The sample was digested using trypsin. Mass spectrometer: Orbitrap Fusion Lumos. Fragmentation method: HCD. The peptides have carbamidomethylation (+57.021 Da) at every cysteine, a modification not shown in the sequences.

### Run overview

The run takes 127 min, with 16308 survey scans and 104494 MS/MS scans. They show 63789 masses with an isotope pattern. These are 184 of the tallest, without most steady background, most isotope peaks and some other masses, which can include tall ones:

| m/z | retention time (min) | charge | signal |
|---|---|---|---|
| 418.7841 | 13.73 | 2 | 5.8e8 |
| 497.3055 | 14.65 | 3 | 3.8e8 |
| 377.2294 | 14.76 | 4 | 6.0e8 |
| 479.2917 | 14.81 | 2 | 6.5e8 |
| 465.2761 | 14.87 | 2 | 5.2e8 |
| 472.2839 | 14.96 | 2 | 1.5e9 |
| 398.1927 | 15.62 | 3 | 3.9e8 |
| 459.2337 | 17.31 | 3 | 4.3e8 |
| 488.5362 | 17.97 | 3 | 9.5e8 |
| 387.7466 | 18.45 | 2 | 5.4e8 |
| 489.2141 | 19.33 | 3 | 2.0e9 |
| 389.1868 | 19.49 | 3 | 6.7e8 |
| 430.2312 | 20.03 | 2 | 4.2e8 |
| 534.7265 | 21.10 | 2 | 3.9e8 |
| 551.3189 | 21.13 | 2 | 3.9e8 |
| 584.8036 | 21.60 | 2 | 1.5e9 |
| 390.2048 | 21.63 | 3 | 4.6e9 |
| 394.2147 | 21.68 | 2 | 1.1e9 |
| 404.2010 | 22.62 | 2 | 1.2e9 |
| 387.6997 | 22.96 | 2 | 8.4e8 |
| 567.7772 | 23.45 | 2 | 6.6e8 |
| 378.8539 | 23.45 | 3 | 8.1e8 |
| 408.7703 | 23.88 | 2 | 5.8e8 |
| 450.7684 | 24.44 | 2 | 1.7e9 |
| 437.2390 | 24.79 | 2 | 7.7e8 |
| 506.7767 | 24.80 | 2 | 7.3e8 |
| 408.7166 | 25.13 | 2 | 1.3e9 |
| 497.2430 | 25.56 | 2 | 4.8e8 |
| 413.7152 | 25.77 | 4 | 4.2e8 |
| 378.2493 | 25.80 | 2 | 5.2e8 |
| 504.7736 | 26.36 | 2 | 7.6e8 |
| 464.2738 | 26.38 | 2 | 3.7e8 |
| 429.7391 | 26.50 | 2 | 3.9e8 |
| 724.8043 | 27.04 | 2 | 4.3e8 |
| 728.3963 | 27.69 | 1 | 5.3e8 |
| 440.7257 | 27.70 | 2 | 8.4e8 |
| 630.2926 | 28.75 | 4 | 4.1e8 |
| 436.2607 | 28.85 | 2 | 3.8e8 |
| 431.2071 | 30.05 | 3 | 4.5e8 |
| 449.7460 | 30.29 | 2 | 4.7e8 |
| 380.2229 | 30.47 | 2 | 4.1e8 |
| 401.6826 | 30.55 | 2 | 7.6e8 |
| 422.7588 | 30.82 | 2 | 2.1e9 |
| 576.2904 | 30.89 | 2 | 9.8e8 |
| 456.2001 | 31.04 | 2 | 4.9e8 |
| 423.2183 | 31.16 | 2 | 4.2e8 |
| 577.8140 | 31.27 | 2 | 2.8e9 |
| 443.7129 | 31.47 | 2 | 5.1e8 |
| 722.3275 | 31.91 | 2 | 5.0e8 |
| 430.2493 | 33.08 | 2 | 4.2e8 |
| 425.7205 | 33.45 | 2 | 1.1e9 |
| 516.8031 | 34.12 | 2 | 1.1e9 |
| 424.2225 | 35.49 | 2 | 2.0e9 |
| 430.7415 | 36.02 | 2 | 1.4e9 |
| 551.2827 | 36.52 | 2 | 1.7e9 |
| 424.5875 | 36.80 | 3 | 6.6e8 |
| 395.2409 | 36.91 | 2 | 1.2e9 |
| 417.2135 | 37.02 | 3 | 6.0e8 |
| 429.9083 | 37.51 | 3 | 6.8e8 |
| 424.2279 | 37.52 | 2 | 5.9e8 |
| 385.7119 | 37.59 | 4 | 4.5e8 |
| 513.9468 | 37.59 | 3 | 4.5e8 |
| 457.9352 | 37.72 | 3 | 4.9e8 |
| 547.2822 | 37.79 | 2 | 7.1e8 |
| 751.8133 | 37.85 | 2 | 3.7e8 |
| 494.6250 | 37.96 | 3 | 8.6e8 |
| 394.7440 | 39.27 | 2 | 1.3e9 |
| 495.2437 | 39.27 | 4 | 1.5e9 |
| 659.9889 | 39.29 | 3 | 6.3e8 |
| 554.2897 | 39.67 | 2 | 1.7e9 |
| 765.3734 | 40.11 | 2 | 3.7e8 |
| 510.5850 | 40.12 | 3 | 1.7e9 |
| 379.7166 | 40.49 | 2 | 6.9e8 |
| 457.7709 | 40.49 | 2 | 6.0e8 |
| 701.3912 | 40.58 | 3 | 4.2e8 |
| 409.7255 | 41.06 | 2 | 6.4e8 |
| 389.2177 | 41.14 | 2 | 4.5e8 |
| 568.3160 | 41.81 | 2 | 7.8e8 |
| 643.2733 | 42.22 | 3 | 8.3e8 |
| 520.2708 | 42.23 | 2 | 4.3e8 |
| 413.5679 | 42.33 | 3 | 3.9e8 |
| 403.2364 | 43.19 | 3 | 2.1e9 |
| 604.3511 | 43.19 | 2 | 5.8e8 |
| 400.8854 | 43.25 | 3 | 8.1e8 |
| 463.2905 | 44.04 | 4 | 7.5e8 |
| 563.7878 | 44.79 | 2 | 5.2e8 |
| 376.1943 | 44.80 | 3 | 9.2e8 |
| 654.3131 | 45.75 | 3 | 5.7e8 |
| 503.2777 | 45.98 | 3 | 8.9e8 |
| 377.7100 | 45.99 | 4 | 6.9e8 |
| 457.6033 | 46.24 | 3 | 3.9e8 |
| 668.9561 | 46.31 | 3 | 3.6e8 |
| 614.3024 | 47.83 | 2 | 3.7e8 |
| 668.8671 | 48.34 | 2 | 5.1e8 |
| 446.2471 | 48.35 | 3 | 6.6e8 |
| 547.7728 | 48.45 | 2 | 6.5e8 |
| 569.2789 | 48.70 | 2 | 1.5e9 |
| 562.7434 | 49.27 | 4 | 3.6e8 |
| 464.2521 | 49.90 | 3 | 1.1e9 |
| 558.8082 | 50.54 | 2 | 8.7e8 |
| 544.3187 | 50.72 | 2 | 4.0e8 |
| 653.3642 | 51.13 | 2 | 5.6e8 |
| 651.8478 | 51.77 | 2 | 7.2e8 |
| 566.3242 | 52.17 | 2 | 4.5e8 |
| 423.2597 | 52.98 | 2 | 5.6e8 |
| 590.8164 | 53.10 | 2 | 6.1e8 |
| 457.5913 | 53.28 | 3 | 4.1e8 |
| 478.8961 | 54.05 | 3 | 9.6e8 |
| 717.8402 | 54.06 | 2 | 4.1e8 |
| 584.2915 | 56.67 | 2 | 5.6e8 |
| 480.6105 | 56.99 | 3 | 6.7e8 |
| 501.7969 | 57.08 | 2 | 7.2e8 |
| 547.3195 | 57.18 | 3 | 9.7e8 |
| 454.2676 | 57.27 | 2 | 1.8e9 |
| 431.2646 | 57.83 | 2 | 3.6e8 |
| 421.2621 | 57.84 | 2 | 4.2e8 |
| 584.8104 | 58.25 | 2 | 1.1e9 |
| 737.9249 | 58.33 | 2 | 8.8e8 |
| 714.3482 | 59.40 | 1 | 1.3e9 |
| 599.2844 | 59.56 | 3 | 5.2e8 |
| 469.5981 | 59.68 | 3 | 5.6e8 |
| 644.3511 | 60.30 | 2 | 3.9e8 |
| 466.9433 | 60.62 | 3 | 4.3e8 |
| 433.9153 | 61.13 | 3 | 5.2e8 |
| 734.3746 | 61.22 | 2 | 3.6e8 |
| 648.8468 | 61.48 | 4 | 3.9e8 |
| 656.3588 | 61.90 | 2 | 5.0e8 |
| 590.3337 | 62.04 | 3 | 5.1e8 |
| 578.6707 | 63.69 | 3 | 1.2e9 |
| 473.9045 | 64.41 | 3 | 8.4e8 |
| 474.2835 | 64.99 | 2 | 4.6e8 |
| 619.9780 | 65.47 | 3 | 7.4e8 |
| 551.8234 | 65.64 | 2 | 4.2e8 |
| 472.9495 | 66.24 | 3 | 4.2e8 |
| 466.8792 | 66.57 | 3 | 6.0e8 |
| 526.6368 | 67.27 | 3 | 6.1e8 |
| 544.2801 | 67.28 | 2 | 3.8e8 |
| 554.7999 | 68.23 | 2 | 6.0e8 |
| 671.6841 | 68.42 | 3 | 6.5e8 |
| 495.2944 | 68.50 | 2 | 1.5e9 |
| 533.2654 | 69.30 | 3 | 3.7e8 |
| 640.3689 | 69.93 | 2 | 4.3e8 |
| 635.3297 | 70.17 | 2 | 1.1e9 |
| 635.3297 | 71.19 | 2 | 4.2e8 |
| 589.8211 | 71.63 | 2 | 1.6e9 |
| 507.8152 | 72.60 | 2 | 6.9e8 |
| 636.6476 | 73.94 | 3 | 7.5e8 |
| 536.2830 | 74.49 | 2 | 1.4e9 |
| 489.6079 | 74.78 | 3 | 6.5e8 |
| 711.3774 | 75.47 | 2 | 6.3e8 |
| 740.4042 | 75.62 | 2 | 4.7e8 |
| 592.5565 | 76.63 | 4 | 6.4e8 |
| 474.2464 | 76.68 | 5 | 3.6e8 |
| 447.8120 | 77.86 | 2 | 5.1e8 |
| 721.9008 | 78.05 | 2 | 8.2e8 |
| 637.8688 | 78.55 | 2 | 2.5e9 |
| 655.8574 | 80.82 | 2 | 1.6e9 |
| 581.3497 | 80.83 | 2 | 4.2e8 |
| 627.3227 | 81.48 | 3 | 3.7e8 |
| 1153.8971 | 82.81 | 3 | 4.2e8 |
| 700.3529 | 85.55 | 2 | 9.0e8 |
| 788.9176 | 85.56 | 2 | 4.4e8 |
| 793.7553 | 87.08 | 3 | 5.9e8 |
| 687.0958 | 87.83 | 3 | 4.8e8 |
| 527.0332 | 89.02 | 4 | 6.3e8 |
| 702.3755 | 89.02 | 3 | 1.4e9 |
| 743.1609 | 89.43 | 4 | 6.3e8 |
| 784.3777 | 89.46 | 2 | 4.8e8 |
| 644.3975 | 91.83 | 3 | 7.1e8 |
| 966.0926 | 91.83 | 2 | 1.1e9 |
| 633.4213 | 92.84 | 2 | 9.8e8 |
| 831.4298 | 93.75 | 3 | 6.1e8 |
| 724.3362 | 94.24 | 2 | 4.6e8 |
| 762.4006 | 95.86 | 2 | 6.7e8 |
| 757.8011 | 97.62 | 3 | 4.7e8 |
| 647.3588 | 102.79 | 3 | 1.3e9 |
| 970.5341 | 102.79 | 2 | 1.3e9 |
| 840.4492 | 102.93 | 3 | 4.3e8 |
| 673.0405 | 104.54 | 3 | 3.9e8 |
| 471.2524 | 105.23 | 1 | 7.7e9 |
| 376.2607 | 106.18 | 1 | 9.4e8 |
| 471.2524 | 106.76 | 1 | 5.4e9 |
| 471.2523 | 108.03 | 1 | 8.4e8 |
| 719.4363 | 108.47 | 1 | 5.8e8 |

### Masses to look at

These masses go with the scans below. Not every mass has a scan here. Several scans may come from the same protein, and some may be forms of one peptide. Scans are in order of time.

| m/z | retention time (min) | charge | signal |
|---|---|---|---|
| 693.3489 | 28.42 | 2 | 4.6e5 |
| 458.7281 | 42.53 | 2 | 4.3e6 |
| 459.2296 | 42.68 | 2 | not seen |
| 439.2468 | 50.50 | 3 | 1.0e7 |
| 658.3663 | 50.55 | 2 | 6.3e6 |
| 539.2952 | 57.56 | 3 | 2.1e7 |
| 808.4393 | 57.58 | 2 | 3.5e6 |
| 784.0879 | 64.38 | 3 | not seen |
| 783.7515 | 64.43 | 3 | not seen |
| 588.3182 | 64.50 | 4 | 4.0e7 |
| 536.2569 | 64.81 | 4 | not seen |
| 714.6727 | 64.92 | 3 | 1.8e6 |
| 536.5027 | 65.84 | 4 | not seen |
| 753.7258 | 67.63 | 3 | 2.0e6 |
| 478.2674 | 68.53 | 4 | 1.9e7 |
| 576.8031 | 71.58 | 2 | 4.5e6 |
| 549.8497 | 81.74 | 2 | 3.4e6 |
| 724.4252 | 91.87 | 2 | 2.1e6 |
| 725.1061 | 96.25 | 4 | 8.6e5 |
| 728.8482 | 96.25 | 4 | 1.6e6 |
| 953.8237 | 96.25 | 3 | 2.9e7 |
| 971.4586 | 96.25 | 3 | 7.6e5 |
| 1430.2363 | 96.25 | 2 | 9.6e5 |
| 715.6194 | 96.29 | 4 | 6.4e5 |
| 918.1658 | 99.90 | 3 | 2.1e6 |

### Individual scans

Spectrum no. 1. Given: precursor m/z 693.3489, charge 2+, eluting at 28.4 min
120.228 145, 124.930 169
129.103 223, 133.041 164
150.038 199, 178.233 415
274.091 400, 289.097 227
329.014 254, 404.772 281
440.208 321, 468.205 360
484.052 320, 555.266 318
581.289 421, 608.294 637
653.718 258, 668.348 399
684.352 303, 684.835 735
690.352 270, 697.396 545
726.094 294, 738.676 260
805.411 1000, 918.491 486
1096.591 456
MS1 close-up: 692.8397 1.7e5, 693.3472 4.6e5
Assignments: 440.208 is a4+, 468.205 is b4+, 555.266 is y4+, 581.289 is b5+, 608.294 is y9++, 668.348 is y5+, 684.352 is precursor-H2O++, 684.835 is precursor-NH3++, 805.411 is y6+, 918.491 is y7+
Best candidate: GLCHLHLEHNR
Match probability: 0.99

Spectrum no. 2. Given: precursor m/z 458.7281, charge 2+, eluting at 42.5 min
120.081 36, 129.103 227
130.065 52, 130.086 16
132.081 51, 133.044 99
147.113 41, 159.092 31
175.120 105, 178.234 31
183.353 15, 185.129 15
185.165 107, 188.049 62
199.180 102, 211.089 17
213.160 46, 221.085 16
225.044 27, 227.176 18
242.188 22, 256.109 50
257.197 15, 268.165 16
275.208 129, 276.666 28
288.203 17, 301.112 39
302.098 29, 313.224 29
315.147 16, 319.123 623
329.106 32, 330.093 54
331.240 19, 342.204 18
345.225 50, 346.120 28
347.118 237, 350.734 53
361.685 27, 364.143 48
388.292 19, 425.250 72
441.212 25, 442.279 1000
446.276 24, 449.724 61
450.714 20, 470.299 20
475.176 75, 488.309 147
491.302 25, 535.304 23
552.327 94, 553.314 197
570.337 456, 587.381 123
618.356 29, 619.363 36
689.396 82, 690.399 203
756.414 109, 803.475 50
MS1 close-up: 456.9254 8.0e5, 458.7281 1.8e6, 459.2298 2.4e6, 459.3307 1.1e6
Assignments: 133.044 is a1+, 159.092 is immonium W, 175.120 is y1+, 268.165 is int. PGI, 288.203 is y2+, 315.147 is int. WQ, 319.123 is a2+, 329.106 is b2-H2O+, 345.225 is y3+, 347.118 is b2+, 425.250 is y4-NH3+, 442.279 is y4+, 449.724 is precursor-H2O++, 475.176 is b3+, 553.314 is y5-NH3+, 570.337 is y5+, 756.414 is y6+
Best candidate: CWQPGIR
Match probability: 0.99

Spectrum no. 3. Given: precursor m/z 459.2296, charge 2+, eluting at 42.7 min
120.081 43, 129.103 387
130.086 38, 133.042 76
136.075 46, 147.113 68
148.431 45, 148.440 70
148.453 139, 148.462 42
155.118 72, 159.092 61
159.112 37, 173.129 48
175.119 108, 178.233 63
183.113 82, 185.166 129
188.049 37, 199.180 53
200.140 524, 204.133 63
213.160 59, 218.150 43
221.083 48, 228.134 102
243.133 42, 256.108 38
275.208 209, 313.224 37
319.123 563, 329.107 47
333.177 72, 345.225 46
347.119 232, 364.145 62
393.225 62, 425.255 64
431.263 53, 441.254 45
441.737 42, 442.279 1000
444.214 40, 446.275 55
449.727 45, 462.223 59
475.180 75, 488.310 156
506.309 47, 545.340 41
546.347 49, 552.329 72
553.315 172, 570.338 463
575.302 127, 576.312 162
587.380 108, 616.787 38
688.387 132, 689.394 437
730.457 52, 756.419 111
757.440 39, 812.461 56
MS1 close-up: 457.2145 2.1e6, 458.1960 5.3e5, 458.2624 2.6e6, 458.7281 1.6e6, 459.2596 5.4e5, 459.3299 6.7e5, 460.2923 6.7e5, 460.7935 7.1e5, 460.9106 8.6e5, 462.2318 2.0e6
Assignments: 133.042 is a1+, 159.092 is immonium W, 175.119 is y1+, 319.123 is a2+, 329.107 is b2-H2O+, 345.225 is y3+, 347.119 is b2+, 425.255 is y4-NH3+, 442.279 is y4+, 449.727 is precursor-H2O++, 475.180 is b3+, 553.315 is y5-NH3+, 570.338 is y5+, 756.419 is y6+
Best candidate: CWQPGIR at M+1
Match probability: 0.98

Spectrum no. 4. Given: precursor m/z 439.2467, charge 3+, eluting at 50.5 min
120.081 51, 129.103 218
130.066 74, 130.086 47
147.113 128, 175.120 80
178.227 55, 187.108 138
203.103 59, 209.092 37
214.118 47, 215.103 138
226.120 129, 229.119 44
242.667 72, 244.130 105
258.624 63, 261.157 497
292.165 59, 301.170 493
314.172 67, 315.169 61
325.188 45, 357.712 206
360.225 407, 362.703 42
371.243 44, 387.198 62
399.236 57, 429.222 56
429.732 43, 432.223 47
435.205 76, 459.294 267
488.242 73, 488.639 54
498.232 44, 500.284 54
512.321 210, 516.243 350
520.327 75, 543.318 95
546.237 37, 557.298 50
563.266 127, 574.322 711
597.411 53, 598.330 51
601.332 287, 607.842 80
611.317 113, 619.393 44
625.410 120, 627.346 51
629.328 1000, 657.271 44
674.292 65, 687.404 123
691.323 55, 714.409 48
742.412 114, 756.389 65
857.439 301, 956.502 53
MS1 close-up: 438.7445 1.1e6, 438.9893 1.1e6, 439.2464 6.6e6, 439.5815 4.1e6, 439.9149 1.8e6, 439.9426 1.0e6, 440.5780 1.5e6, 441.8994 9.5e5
Assignments: 129.103 is y1-H2O+, 130.086 is y1-NH3+, 147.113 is y1+, 187.108 is int. DV-CO, 203.103 is a2+, 214.118 is int. VN, 215.103 is int. DV, 229.119 is int. LD, 244.130 is y2-NH3+, 258.624 is b4++, 261.157 is y2+, 314.172 is int. DVV, 315.169 is b5++, 360.225 is y3+, 362.703 is b6-H2O++, 387.198 is b3+, 399.236 is int. REL, 429.222 is b7++, 459.294 is y4+, 498.232 is b4-H2O+, 512.321 is int. RELL, 516.243 is b4+, 543.318 is y9++, 557.298 is y5-NH3+, 574.322 is y5+, 601.332 is a5+, 607.842 is y10++, 611.317 is b5-H2O+, 629.328 is b5+, 687.404 is y6+, 742.412 is b6+, 857.439 is b7+, 956.502 is b8+
Best candidate: TERELLDVVNK
Match probability: 0.99

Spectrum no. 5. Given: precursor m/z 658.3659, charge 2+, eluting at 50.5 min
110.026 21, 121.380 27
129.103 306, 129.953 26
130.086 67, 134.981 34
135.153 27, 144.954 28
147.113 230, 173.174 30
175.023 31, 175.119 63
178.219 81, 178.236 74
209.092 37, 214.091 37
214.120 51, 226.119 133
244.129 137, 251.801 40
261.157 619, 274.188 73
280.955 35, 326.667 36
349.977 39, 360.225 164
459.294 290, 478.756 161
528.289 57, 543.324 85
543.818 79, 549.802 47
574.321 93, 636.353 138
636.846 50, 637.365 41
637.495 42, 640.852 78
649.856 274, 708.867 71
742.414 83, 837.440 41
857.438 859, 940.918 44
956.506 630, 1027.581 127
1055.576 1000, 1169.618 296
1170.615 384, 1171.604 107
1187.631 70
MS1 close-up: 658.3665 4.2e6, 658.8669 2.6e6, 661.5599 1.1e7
The same neutral mass as scan 4, in a different charge state and at about the same time. Recurring here: that scan's b7+, b8+, y1+, y2+, y3+, y4+, y5+ and y9++.
Assignments: 129.103 is y1-H2O+, 130.086 is y1-NH3+, 147.113 is y1+, 214.120 is int. VN, 244.129 is y2-NH3+, 261.157 is y2+, 360.225 is y3+, 459.294 is y4+, 478.756 is b8++, 528.289 is b9++, 543.324 is y9++, 574.321 is y5+, 649.856 is precursor-NH3++, 742.414 is b6+, 857.438 is b7+, 956.506 is b8+, 1027.581 is a9+, 1055.576 is b9+, 1169.618 is b10+, 1170.615 is b10+ M+1
Best candidate: TERELLDVVNK
Match probability: 0.99

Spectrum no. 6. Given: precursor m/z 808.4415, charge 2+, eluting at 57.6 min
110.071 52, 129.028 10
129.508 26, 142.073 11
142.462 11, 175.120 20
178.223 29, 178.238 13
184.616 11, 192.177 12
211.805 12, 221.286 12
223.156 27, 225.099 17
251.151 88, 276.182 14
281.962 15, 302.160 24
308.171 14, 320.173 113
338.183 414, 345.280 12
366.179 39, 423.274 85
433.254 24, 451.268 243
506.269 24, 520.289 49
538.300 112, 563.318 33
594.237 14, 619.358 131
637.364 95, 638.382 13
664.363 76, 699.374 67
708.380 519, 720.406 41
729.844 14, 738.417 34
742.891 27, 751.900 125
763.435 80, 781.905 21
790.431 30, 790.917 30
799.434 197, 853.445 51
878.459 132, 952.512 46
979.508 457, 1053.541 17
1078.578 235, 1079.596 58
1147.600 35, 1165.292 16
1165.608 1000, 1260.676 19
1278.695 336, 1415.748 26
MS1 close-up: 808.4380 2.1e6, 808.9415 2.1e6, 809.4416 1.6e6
Assignments: 110.071 is immonium H, 175.120 is y1+, 223.156 is int. HL-CO, 225.099 is int. SH, 251.151 is int. HL, 320.173 is b3-H2O+, 338.183 is b3+, 423.274 is a4+, 433.254 is b4-H2O+, 451.268 is b4+, 520.289 is b5-H2O+, 538.300 is b5+, 563.318 is y5+, 619.358 is b6-H2O+, 637.364 is b6+, 664.363 is y6+, 699.374 is y13-H2O++, 708.380 is y13++, 720.406 is b7-H2O+, 738.417 is b7+, 742.891 is y14-H2O++, 751.900 is y14++, 763.435 is y7+, 799.434 is precursor-H2O++, 853.445 is b8+, 878.459 is y8+, 952.512 is b9+, 979.508 is y9+, 1078.578 is y10+, 1147.600 is y11-H2O+, 1165.608 is y11+, 1260.676 is y12-H2O+, 1278.695 is y12+, 1415.748 is y13+
Best candidate: LSHLSVTDVTTSSLR
Match probability: 0.99

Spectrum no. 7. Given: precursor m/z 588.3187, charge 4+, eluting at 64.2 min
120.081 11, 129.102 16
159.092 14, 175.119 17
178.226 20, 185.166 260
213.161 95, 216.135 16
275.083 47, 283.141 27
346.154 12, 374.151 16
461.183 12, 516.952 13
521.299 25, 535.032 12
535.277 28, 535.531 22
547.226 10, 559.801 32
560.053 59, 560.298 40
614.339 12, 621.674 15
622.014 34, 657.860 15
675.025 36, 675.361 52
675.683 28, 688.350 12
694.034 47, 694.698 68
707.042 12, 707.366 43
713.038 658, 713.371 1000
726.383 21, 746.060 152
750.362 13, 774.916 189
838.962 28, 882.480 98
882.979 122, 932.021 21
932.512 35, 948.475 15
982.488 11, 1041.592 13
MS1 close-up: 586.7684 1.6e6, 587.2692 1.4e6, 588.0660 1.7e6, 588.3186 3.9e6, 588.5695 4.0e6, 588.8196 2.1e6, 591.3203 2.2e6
Assignments: 159.092 is immonium W, 175.119 is y1+, 185.166 is a2+, 213.161 is b2+, 216.135 is int. SK, 275.083 is int. GGC, 374.151 is int. VGGC, 516.952 is y12+++, 521.299 is y8++, 535.032 is y18++++, 559.801 is y19++++, 560.053 is y19++++ M+1, 614.339 is y9++, 621.674 is y15+++, 622.014 is y15+++ M+1, 657.860 is y10++, 675.025 is y16+++, 675.361 is y16+++ M+1, 694.034 is y17+++, 713.038 is y18+++, 713.371 is y18+++ M+1, 726.383 is y11++, 746.060 is y19+++, 774.916 is y12++, 838.962 is y13++, 882.480 is y14++, 882.979 is y14++ M+1, 932.021 is y15++, 1041.592 is y8+
Best candidate: IVGGCVSKPHSWPWQVSLRR at M+1
Match probability: 0.99

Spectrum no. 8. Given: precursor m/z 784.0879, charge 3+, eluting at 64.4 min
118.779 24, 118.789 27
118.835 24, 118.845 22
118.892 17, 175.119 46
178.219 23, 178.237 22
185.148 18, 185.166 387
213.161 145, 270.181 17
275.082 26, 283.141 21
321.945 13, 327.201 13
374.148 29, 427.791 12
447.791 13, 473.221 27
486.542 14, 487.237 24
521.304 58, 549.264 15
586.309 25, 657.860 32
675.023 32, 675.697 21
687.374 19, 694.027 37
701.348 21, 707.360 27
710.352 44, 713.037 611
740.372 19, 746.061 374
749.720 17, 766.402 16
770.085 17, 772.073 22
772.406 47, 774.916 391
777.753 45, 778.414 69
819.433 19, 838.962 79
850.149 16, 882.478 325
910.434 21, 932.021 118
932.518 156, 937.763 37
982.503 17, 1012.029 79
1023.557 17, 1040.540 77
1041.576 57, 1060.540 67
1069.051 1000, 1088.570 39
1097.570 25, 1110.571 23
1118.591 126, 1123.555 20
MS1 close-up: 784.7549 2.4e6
Assignments: 175.119 is y1+, 185.166 is a2+, 213.161 is b2+, 270.181 is b3+, 275.082 is int. GGC, 327.201 is b4+, 374.148 is int. VGGC, 487.237 is b5+, 521.304 is y8++, 586.309 is b6+, 657.860 is y10++, 694.027 is y17+++, 713.037 is y18+++, 746.061 is y19+++, 766.402 is y12-NH3++, 774.916 is y12++, 777.753 is precursor-H2O+++, 838.962 is y13++, 882.478 is y14++, 932.021 is y15++, 932.518 is y15++ M+1, 1012.029 is y16++, 1040.540 is y17++, 1060.540 is y18-NH3++, 1069.051 is y18++, 1118.591 is y19++
Best candidate: IVGGCVSKPHSWPWQVSLRR at M+1
Match probability: 0.99

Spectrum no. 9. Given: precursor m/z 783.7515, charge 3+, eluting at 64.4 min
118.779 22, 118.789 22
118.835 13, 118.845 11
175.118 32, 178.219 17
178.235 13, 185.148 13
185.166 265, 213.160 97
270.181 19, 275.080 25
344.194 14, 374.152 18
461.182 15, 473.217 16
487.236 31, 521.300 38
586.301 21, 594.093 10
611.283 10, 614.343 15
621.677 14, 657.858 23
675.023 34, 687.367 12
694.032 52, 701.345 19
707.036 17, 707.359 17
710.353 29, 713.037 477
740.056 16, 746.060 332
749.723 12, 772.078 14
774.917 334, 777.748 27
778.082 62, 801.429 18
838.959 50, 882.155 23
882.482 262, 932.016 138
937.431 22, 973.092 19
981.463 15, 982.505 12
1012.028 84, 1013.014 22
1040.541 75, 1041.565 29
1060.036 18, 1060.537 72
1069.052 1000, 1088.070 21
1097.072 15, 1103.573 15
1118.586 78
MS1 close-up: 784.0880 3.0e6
Assignments: 175.118 is y1+, 185.166 is a2+, 213.160 is b2+, 270.181 is b3+, 275.080 is int. GGC, 374.152 is int. VGGC, 487.236 is b5+, 521.300 is y8++, 586.301 is b6+, 614.343 is y9++, 657.858 is y10++, 694.032 is y17+++, 713.037 is y18+++, 746.060 is y19+++, 774.917 is y12++, 777.748 is precursor-H2O+++, 778.082 is precursor-NH3+++, 801.429 is b8+, 838.959 is y13++, 882.482 is y14++, 932.016 is y15++, 1012.028 is y16++, 1040.541 is y17++, 1060.036 is y18-H2O++, 1060.537 is y18-NH3++, 1069.052 is y18++, 1088.070 is b19++, 1118.586 is y19++
Best candidate: IVGGCVSKPHSWPWQVSLRR
Match probability: 0.99

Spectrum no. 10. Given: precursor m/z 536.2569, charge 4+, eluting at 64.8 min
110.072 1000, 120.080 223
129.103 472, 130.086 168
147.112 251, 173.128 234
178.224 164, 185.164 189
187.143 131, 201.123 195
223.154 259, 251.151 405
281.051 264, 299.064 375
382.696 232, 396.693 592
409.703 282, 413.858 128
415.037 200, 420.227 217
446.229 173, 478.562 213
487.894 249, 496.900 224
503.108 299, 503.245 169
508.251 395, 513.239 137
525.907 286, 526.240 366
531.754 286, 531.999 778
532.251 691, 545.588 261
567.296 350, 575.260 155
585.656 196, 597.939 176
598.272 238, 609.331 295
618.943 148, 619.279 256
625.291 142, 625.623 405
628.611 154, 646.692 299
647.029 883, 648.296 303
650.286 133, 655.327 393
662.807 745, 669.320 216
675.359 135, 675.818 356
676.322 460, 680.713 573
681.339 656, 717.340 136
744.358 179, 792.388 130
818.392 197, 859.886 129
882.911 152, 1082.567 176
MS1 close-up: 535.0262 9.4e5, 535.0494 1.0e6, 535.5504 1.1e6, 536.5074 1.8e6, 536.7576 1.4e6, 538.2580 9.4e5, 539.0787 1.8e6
Assignments: 110.072 is immonium H, 120.080 is immonium F, 129.103 is y1-H2O+, 130.086 is y1-NH3+, 147.112 is y1+, 223.154 is a2+, 251.151 is b2+, 396.693 is b6++, 409.703 is y6++, 420.227 is y3+, 446.229 is b7++, 487.894 is b12+++, 503.245 is b8++, 508.251 is b4+, 525.907 is b13+++, 526.240 is b13+++ M+1, 531.754 is b9++, 531.999 is precursor-NH3++++, 532.251 is precursor-NH3++++ M+1, 545.588 is y13+++, 567.296 is y4+, 655.327 is b5+, 662.807 is b11++, 675.818 is y11++, 676.322 is y11++ M+1, 681.339 is y5+, 818.392 is y6+
Best candidate: HLQEFHVNGFDHNFCLK
Match probability: 0.99

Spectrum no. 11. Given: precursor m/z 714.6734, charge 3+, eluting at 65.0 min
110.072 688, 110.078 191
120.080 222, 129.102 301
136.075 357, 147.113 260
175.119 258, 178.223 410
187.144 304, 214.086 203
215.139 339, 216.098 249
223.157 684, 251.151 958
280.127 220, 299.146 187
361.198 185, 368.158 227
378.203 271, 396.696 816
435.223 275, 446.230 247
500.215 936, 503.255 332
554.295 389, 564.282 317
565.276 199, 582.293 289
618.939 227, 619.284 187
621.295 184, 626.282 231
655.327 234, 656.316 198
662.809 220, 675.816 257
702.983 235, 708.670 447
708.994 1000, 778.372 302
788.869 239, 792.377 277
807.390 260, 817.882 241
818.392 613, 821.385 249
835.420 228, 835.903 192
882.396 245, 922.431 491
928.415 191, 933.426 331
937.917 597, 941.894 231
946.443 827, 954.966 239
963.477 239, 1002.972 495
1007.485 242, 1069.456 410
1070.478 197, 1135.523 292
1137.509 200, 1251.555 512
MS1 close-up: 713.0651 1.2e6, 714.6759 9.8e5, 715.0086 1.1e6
The same neutral mass as scan 10, at another charge and at about the same time. Shared peaks include that scan's b5+, b6++, b7++, b8++, b11++, y1+, y6+ and y11++.
Assignments: 110.072 is immonium H, 120.080 is immonium F, 129.102 is y1-H2O+, 147.113 is y1+, 223.157 is a2+, 251.151 is b2+, 361.198 is b3-H2O+, 396.696 is b6++, 446.230 is b7++, 503.255 is b8++, 626.282 is y10++, 655.327 is b5+, 662.809 is b11++, 675.816 is y11++, 708.670 is precursor-H2O+++, 708.994 is precursor-NH3+++, 792.377 is b6+, 817.882 is y13++, 818.392 is y6+, 882.396 is y14++, 933.426 is y7+, 937.917 is y15-NH3++, 941.894 is b15++, 946.443 is y15++, 1002.972 is y16++, 1137.509 is y9+, 1251.555 is y10+
Best candidate: HLQEFHVNGFDHNFCLK
Match probability: 0.99

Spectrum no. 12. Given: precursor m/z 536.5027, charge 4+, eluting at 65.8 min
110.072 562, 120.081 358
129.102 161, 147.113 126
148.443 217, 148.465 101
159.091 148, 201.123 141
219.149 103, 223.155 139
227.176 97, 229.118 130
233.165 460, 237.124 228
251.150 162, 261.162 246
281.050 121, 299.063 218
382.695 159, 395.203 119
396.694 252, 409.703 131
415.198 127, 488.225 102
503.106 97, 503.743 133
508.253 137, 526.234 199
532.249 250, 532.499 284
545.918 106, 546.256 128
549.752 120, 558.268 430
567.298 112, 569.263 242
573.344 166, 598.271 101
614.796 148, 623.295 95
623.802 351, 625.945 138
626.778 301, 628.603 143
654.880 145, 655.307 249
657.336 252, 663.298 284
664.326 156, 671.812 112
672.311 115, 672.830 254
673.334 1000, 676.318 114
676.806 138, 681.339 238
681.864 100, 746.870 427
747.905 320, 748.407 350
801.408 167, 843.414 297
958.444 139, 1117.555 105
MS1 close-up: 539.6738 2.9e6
Compared with scan 10, the neutral mass is about 0.98 Da heavier. The peaks in common include that scan's b2+, b4+, b6++, y1+, y4+, y5+ and y6++. Shifted by that mass, divided by the ion's charge: scan 10's b8++ to 503.743, b9++ to 532.249, b11++ to 663.298, b12+++ to 488.225, b13+++ to 526.234.
Assignments: 110.072 is immonium H, 120.081 is immonium F, 129.102 is y1-H2O+, 147.113 is y1+, 223.155 is a2+, 251.150 is b2+, 396.694 is b6++, 409.703 is y6++, 488.225 is b12+++, 503.743 is b8++, 508.253 is b4+, 526.234 is b13+++, 532.249 is b9++, 545.918 is y13+++, 546.256 is y13+++ M+1, 567.298 is y4+, 569.263 is y9++, 626.778 is y10++, 628.603 is b15+++, 663.298 is b11++, 676.318 is y11++, 681.339 is y5+
Best candidate: HLQEFHVN[Deamidated]GFDHNFCLK
Match probability: 0.99

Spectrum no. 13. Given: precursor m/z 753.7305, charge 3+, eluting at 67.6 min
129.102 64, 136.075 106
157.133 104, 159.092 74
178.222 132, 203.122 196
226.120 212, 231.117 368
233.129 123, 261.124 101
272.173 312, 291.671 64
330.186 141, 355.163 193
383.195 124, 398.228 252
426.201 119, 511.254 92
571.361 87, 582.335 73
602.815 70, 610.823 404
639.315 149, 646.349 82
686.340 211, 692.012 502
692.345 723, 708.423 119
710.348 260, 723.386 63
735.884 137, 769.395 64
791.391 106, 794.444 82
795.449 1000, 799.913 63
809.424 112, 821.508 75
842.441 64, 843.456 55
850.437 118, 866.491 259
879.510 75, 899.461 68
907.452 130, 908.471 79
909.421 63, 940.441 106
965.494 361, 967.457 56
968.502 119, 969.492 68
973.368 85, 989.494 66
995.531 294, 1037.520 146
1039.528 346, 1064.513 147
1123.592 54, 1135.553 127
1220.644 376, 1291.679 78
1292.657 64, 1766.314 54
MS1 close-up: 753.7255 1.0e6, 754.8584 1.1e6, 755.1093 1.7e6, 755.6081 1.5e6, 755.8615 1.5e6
Assignments: 203.122 is a2+, 226.120 is int. PQ, 231.117 is b2+, 272.173 is y2+, 330.186 is b3+, 355.163 is int. PQE, 383.195 is int. PGLD, 398.228 is y7++, 426.201 is int. APQE, 511.254 is int. PGLDGA, 610.823 is y11++, 646.349 is y12++, 769.395 is b8+, 795.449 is y7+, 866.491 is y8+, 965.494 is y19++, 995.531 is y9+, 1039.528 is b11+, 1123.592 is y10+, 1220.644 is y11+, 1291.679 is y12+
Best candidate: MVVPGLDGAQAPQEAPQQGLPR
Match probability: 0.90

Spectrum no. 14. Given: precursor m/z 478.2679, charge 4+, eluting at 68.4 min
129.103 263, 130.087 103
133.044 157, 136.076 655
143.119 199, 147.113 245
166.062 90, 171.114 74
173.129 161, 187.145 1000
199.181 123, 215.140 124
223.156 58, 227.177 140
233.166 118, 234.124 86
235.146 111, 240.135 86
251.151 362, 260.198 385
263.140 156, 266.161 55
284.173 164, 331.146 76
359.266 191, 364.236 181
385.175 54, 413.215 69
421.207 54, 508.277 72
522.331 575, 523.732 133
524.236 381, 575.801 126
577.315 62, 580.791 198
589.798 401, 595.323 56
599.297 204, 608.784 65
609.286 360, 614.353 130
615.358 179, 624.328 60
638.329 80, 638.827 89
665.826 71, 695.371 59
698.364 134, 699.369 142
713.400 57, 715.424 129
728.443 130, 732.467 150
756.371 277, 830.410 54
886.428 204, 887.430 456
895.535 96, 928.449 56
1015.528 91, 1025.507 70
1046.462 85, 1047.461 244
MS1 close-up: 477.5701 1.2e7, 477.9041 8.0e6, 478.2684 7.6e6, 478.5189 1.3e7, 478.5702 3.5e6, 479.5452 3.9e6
Assignments: 129.103 is y1-H2O+, 130.087 is y1-NH3+, 136.076 is immonium Y, 147.113 is y1+, 223.156 is a2+, 251.151 is b2+, 260.198 is y2+, 359.266 is y3+, 364.236 is b3+, 421.207 is int. YEK, 522.331 is y4+, 577.315 is b6-H2O+, 580.791 is b10-H2O++, 589.798 is b10++, 595.323 is b6+, 638.329 is b11++, 638.827 is b11++ M+1, 732.467 is y6+, 887.430 is b8+, 895.535 is y7+, 1015.528 is b9+
Best candidate: IHIGSSYEKYPLYVLK
Match probability: 0.99
Probably mixed in: TLGLCGMVWEHK, charge 3, m/z 477.57; its peaks: 215.140 is b2+, 284.173 is y2+, 413.215 is y3+, 599.297 is y4+, 698.364 is y5+, 886.428 is y7+, 1046.462 is y8+

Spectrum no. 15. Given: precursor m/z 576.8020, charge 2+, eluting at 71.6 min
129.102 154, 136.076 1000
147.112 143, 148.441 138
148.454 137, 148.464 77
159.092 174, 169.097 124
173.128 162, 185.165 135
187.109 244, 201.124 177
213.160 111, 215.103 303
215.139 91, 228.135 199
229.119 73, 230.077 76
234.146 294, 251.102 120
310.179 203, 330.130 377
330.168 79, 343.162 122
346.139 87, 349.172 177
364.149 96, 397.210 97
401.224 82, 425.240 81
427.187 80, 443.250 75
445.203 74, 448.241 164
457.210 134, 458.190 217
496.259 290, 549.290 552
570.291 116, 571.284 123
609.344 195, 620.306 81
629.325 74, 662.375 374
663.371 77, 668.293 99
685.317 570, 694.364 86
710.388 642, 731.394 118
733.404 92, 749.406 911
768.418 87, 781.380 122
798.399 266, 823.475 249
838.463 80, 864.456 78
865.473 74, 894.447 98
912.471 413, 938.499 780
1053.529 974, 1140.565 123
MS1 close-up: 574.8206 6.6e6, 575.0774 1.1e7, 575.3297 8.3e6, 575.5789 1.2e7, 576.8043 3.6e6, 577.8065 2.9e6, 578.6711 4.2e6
Assignments: 129.102 is y1-H2O+, 136.076 is immonium Y, 147.112 is y1+, 159.092 is immonium W, 187.109 is a2+, 201.124 is int. DI-CO, 215.103 is b2+, 215.139 is int. IT, 229.119 is int. DI, 310.179 is y2+, 330.130 is b3+, 330.168 is int. DIT, 443.250 is int. DITL, 496.259 is y3+, 609.344 is y4+, 710.388 is y5+, 823.475 is y6+, 938.499 is y7+, 1053.529 is y8+
Best candidate: VDDITLWYK
Match probability: 0.99

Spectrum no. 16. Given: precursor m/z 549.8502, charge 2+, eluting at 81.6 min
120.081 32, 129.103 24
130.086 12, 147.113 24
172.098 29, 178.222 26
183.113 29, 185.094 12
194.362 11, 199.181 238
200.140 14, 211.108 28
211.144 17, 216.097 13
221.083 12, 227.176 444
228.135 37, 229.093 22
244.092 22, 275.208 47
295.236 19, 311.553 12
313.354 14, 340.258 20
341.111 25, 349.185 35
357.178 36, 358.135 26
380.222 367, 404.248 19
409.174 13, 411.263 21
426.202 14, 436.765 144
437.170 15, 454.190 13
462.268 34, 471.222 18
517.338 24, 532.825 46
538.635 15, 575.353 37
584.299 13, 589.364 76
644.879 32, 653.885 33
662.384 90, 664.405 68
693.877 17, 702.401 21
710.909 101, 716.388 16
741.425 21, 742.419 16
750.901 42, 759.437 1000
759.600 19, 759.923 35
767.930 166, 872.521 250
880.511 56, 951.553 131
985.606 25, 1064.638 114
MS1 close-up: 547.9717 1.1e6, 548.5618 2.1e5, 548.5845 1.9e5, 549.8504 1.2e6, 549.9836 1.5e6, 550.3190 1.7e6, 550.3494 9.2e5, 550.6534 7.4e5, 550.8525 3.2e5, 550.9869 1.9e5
Assignments: 185.094 is int. PS, 199.181 is a2+, 211.144 is int. LP, 227.176 is b2+, 340.258 is b3+, 349.185 is y3+, 380.222 is y7++, 411.263 is int. LLPS, 436.765 is y8++, 462.268 is y4+, 575.353 is y5+, 662.384 is y6+, 741.425 is y7-H2O+, 759.437 is y7+, 872.521 is y8+, 985.606 is y9+
Best candidate: LLLPSLISSR
Match probability: 0.99

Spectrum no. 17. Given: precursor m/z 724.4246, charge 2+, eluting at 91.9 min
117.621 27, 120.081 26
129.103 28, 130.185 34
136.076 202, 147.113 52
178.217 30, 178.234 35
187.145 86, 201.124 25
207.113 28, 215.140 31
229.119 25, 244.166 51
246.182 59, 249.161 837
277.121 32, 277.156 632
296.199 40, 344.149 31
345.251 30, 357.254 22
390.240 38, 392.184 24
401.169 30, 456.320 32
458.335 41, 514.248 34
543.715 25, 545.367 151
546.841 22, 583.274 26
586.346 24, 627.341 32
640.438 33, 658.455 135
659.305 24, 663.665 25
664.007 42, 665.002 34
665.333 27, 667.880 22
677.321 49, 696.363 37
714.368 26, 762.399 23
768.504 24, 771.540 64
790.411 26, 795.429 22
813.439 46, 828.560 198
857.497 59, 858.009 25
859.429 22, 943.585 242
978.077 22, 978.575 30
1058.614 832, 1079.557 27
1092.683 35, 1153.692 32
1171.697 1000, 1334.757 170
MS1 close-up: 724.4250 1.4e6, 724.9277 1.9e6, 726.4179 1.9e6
Assignments: 129.103 is y1-H2O+, 136.076 is immonium Y, 147.113 is y1+, 201.124 is int. IS, 229.119 is int. ID, 246.182 is y2+, 249.161 is a2+, 277.156 is b2+, 344.149 is int. IDD, 345.251 is y3+, 390.240 is b3+, 392.184 is int. YID, 401.169 is int. IDDG, 458.335 is y4+, 545.367 is y5+, 586.346 is y11++, 640.438 is y6-H2O+, 658.455 is y6+, 659.305 is b6-H2O+, 667.880 is y12++, 677.321 is b6+, 771.540 is y7+, 828.560 is y8+, 943.585 is y9+, 1058.614 is y10+, 1153.692 is y11-H2O+, 1171.697 is y11+, 1334.757 is y12+
Best candidate: IYIDDGLISLVVK
Match probability: 0.99

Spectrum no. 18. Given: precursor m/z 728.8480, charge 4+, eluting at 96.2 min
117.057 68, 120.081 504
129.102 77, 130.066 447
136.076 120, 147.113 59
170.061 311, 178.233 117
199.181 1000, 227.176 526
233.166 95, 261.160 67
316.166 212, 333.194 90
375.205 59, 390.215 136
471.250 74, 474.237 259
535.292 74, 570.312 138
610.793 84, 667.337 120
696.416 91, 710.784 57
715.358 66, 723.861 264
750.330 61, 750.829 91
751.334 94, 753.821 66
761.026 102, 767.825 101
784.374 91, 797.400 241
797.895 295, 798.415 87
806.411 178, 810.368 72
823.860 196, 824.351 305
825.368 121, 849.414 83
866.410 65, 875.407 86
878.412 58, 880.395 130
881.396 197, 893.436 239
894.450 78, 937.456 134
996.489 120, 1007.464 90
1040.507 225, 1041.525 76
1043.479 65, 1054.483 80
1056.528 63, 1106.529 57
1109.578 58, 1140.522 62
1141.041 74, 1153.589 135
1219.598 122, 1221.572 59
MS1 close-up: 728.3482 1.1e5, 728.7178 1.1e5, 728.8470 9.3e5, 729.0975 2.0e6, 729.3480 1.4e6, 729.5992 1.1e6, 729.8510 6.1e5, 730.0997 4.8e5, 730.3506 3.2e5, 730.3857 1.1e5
Assignments: none made
Best candidate: unassigned

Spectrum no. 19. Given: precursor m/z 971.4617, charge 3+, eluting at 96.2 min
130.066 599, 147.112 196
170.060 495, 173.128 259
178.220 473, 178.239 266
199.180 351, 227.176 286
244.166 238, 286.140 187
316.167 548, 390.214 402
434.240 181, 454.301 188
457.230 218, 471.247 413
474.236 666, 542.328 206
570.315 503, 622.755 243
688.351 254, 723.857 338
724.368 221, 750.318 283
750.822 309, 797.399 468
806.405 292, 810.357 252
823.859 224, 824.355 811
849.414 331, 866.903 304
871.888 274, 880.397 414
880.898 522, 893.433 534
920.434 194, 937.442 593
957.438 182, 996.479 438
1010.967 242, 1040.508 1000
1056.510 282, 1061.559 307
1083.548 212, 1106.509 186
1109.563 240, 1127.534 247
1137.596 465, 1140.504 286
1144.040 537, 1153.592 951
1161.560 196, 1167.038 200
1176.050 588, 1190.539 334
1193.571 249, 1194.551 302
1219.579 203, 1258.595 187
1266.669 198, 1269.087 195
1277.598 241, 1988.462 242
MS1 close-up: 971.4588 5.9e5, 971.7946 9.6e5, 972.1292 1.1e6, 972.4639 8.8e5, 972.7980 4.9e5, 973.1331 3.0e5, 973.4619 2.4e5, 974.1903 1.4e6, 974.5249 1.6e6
Assignments: none made
Best candidate: none found

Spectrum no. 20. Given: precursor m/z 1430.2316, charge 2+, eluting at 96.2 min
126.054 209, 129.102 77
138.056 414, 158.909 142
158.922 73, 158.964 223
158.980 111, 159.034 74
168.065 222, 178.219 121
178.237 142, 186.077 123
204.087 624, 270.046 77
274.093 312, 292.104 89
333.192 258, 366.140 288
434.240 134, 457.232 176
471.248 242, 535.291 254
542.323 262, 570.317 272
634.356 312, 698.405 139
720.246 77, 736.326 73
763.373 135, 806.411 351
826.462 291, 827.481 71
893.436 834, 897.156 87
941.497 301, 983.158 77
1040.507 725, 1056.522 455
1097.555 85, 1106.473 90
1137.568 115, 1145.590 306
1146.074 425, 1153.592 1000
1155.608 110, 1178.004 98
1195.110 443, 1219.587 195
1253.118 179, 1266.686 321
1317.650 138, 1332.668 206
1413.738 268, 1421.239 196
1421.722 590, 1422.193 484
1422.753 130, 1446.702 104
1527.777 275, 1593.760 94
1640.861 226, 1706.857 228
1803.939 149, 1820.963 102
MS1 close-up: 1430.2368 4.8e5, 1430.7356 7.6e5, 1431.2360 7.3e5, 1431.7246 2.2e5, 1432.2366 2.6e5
Assignments: 129.102 is y1-H2O+, 333.192 is y2+, 434.240 is y3+, 457.232 is int. LEDV, 471.248 is b4+, 535.291 is y4+, 542.323 is a5+, 570.317 is b5+, 634.356 is y5+, 698.405 is b6+, 806.411 is y7+, 826.462 is b7+, 893.436 is y8+, 941.497 is b8+, 1040.507 is y9+, 1056.522 is b9+, 1145.590 is y19++, 1153.592 is y10+, 1195.110 is y20++, 1219.587 is b10+, 1266.686 is y11+, 1332.668 is b11+, 1413.738 is y12+, 1421.239 is precursor-H2O++, 1421.722 is precursor-NH3++, 1446.702 is b12+, 1527.777 is y13+, 1593.760 is b13+, 1640.861 is y14+, 1706.857 is b14+, 1803.939 is y15+
Best candidate: ILEDVKQDDYLNFILFSGDVTTWK
Match probability: 0.99

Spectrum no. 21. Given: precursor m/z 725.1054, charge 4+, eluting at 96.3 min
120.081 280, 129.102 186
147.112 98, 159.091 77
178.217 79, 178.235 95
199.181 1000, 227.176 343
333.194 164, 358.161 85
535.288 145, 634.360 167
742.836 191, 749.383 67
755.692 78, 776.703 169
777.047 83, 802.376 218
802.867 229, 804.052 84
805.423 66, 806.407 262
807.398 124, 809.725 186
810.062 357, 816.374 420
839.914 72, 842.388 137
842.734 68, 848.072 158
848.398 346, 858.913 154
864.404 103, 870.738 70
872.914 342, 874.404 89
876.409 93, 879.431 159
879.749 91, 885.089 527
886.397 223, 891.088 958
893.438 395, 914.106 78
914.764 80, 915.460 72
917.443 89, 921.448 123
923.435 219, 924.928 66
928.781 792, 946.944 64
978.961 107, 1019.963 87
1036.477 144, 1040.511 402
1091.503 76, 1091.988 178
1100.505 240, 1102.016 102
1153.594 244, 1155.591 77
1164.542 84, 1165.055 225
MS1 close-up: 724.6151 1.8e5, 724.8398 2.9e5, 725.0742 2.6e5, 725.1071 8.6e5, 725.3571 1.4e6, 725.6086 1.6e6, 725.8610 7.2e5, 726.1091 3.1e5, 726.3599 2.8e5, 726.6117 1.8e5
Assignments: none made
Best candidate: unassigned

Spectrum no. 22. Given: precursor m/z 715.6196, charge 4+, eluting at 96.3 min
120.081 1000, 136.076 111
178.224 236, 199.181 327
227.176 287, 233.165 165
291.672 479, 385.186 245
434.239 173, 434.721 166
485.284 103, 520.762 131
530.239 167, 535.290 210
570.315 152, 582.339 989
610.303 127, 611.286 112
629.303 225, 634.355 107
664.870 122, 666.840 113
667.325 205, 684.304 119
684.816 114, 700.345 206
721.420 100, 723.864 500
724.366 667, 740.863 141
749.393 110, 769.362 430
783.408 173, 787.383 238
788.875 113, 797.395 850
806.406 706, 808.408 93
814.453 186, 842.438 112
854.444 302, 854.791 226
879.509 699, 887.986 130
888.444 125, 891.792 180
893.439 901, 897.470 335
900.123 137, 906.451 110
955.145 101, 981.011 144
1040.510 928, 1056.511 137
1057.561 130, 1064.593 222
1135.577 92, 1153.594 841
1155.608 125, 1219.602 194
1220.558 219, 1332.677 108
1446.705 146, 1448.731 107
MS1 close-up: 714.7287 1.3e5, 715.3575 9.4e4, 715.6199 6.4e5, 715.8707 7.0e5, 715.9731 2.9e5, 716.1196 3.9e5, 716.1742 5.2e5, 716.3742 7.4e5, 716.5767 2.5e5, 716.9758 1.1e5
The same neutral mass as scan 20, in a different charge state and at about the same time. Recurring here: scan 20's b12+, y3+, y4+, y5+, y7+, y8+, y9+ and y10+.
Assignments: 120.081 is immonium F, 136.076 is immonium Y, 199.181 is a2+, 227.176 is b2+, 434.239 is y3+, 520.762 is y9++, 535.290 is y4+, 570.315 is b5+, 610.303 is b10++, 634.355 is y5+, 666.840 is b11++, 723.864 is b12++, 724.366 is b12++ M+1, 749.393 is y6+, 788.875 is b13-NH3++, 797.395 is b13++, 806.406 is y7+, 893.439 is y8+, 1040.510 is y9+, 1056.511 is b9+, 1135.577 is y10-H2O+, 1153.594 is y10+, 1219.602 is b10+, 1332.677 is b11+, 1446.705 is b12+
Best candidate: ILEDVKQDDYLNFILFSGDVTTWK
Match probability: 0.99
Probably mixed in: HTFSGVASVESSSGEAFHVGKTPIVGQPSIPGGPVR, charge 5, m/z 715.98; its peaks: 485.284 is y5+, 530.239 is b5+, 582.339 is y6+, 629.303 is b6+, 700.345 is b7+, 879.509 is y9+, 1064.593 is y11+

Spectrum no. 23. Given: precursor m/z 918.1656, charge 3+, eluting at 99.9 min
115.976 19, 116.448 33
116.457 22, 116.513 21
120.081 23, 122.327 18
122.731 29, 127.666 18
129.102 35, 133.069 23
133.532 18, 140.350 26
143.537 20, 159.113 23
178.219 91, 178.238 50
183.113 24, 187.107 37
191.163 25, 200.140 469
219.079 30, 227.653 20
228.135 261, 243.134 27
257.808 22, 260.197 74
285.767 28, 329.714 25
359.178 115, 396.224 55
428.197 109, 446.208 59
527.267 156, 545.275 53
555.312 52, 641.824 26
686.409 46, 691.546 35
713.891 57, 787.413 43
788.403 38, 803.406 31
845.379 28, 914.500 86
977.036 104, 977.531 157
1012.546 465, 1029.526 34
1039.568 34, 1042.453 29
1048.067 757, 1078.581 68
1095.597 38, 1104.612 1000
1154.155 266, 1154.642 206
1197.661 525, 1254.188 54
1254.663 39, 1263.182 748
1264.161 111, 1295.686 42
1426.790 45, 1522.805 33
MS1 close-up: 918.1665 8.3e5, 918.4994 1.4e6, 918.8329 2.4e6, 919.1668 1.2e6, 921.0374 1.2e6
Assignments: 159.113 is int. SV-CO, 187.107 is int. SV, 200.140 is a2+, 219.079 is int. MS, 228.135 is b2+, 243.134 is int. EL, 260.197 is y2+, 359.178 is b3+, 428.197 is b4-H2O+, 446.208 is b4+, 527.267 is b5-H2O+, 545.275 is b5+, 555.312 is int. PSELK, 686.409 is y6+, 713.891 is y13++, 914.500 is y8+, 977.036 is y18++, 977.531 is y18++ M+1, 1012.546 is y19++, 1039.568 is y20-NH3++, 1048.067 is y20++, 1095.597 is y21-H2O++, 1104.612 is y21++, 1154.155 is y22++, 1197.661 is y23++, 1254.188 is y24-H2O++, 1254.663 is y24-NH3++, 1263.182 is y24++, 1426.790 is y13+
Best candidate: NIMSVLAADNLLAGLRGEPMPSELKL
Match probability: 0.90

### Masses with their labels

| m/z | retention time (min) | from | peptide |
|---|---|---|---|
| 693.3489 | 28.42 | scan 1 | GLCHLHLEHNR |
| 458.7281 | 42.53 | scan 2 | CWQPGIR |
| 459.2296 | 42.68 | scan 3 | CWQPGIR at M+1 |
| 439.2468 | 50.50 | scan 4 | TERELLDVVNK |
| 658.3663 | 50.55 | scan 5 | TERELLDVVNK |
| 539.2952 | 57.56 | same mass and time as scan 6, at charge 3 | LSHLSVTDVTTSSLR |
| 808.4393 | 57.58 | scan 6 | LSHLSVTDVTTSSLR |
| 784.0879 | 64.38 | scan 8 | IVGGCVSKPHSWPWQVSLRR at M+1 |
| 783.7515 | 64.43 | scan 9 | IVGGCVSKPHSWPWQVSLRR |
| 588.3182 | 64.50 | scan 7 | IVGGCVSKPHSWPWQVSLRR at M+1 |
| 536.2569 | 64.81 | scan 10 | HLQEFHVNGFDHNFCLK |
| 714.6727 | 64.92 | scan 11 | HLQEFHVNGFDHNFCLK |
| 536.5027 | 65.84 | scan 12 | HLQEFHVN[Deamidated]GFDHNFCLK |
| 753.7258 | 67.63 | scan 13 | MVVPGLDGAQAPQEAPQQGLPR |
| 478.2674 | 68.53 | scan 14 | IHIGSSYEKYPLYVLK |
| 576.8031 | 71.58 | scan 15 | VDDITLWYK |
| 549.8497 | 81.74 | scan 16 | LLLPSLISSR |
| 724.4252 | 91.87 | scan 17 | IYIDDGLISLVVK |
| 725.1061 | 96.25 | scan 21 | no label |
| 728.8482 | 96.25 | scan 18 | no label |
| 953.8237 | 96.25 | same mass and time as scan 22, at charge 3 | ILEDVKQDDYLNFILFSGDVTTWK |
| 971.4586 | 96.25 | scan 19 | no label |
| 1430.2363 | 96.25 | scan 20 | ILEDVKQDDYLNFILFSGDVTTWK |
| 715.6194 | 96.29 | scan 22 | ILEDVKQDDYLNFILFSGDVTTWK |
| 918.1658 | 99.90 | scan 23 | NIMSVLAADNLLAGLRGEPMPSELKL |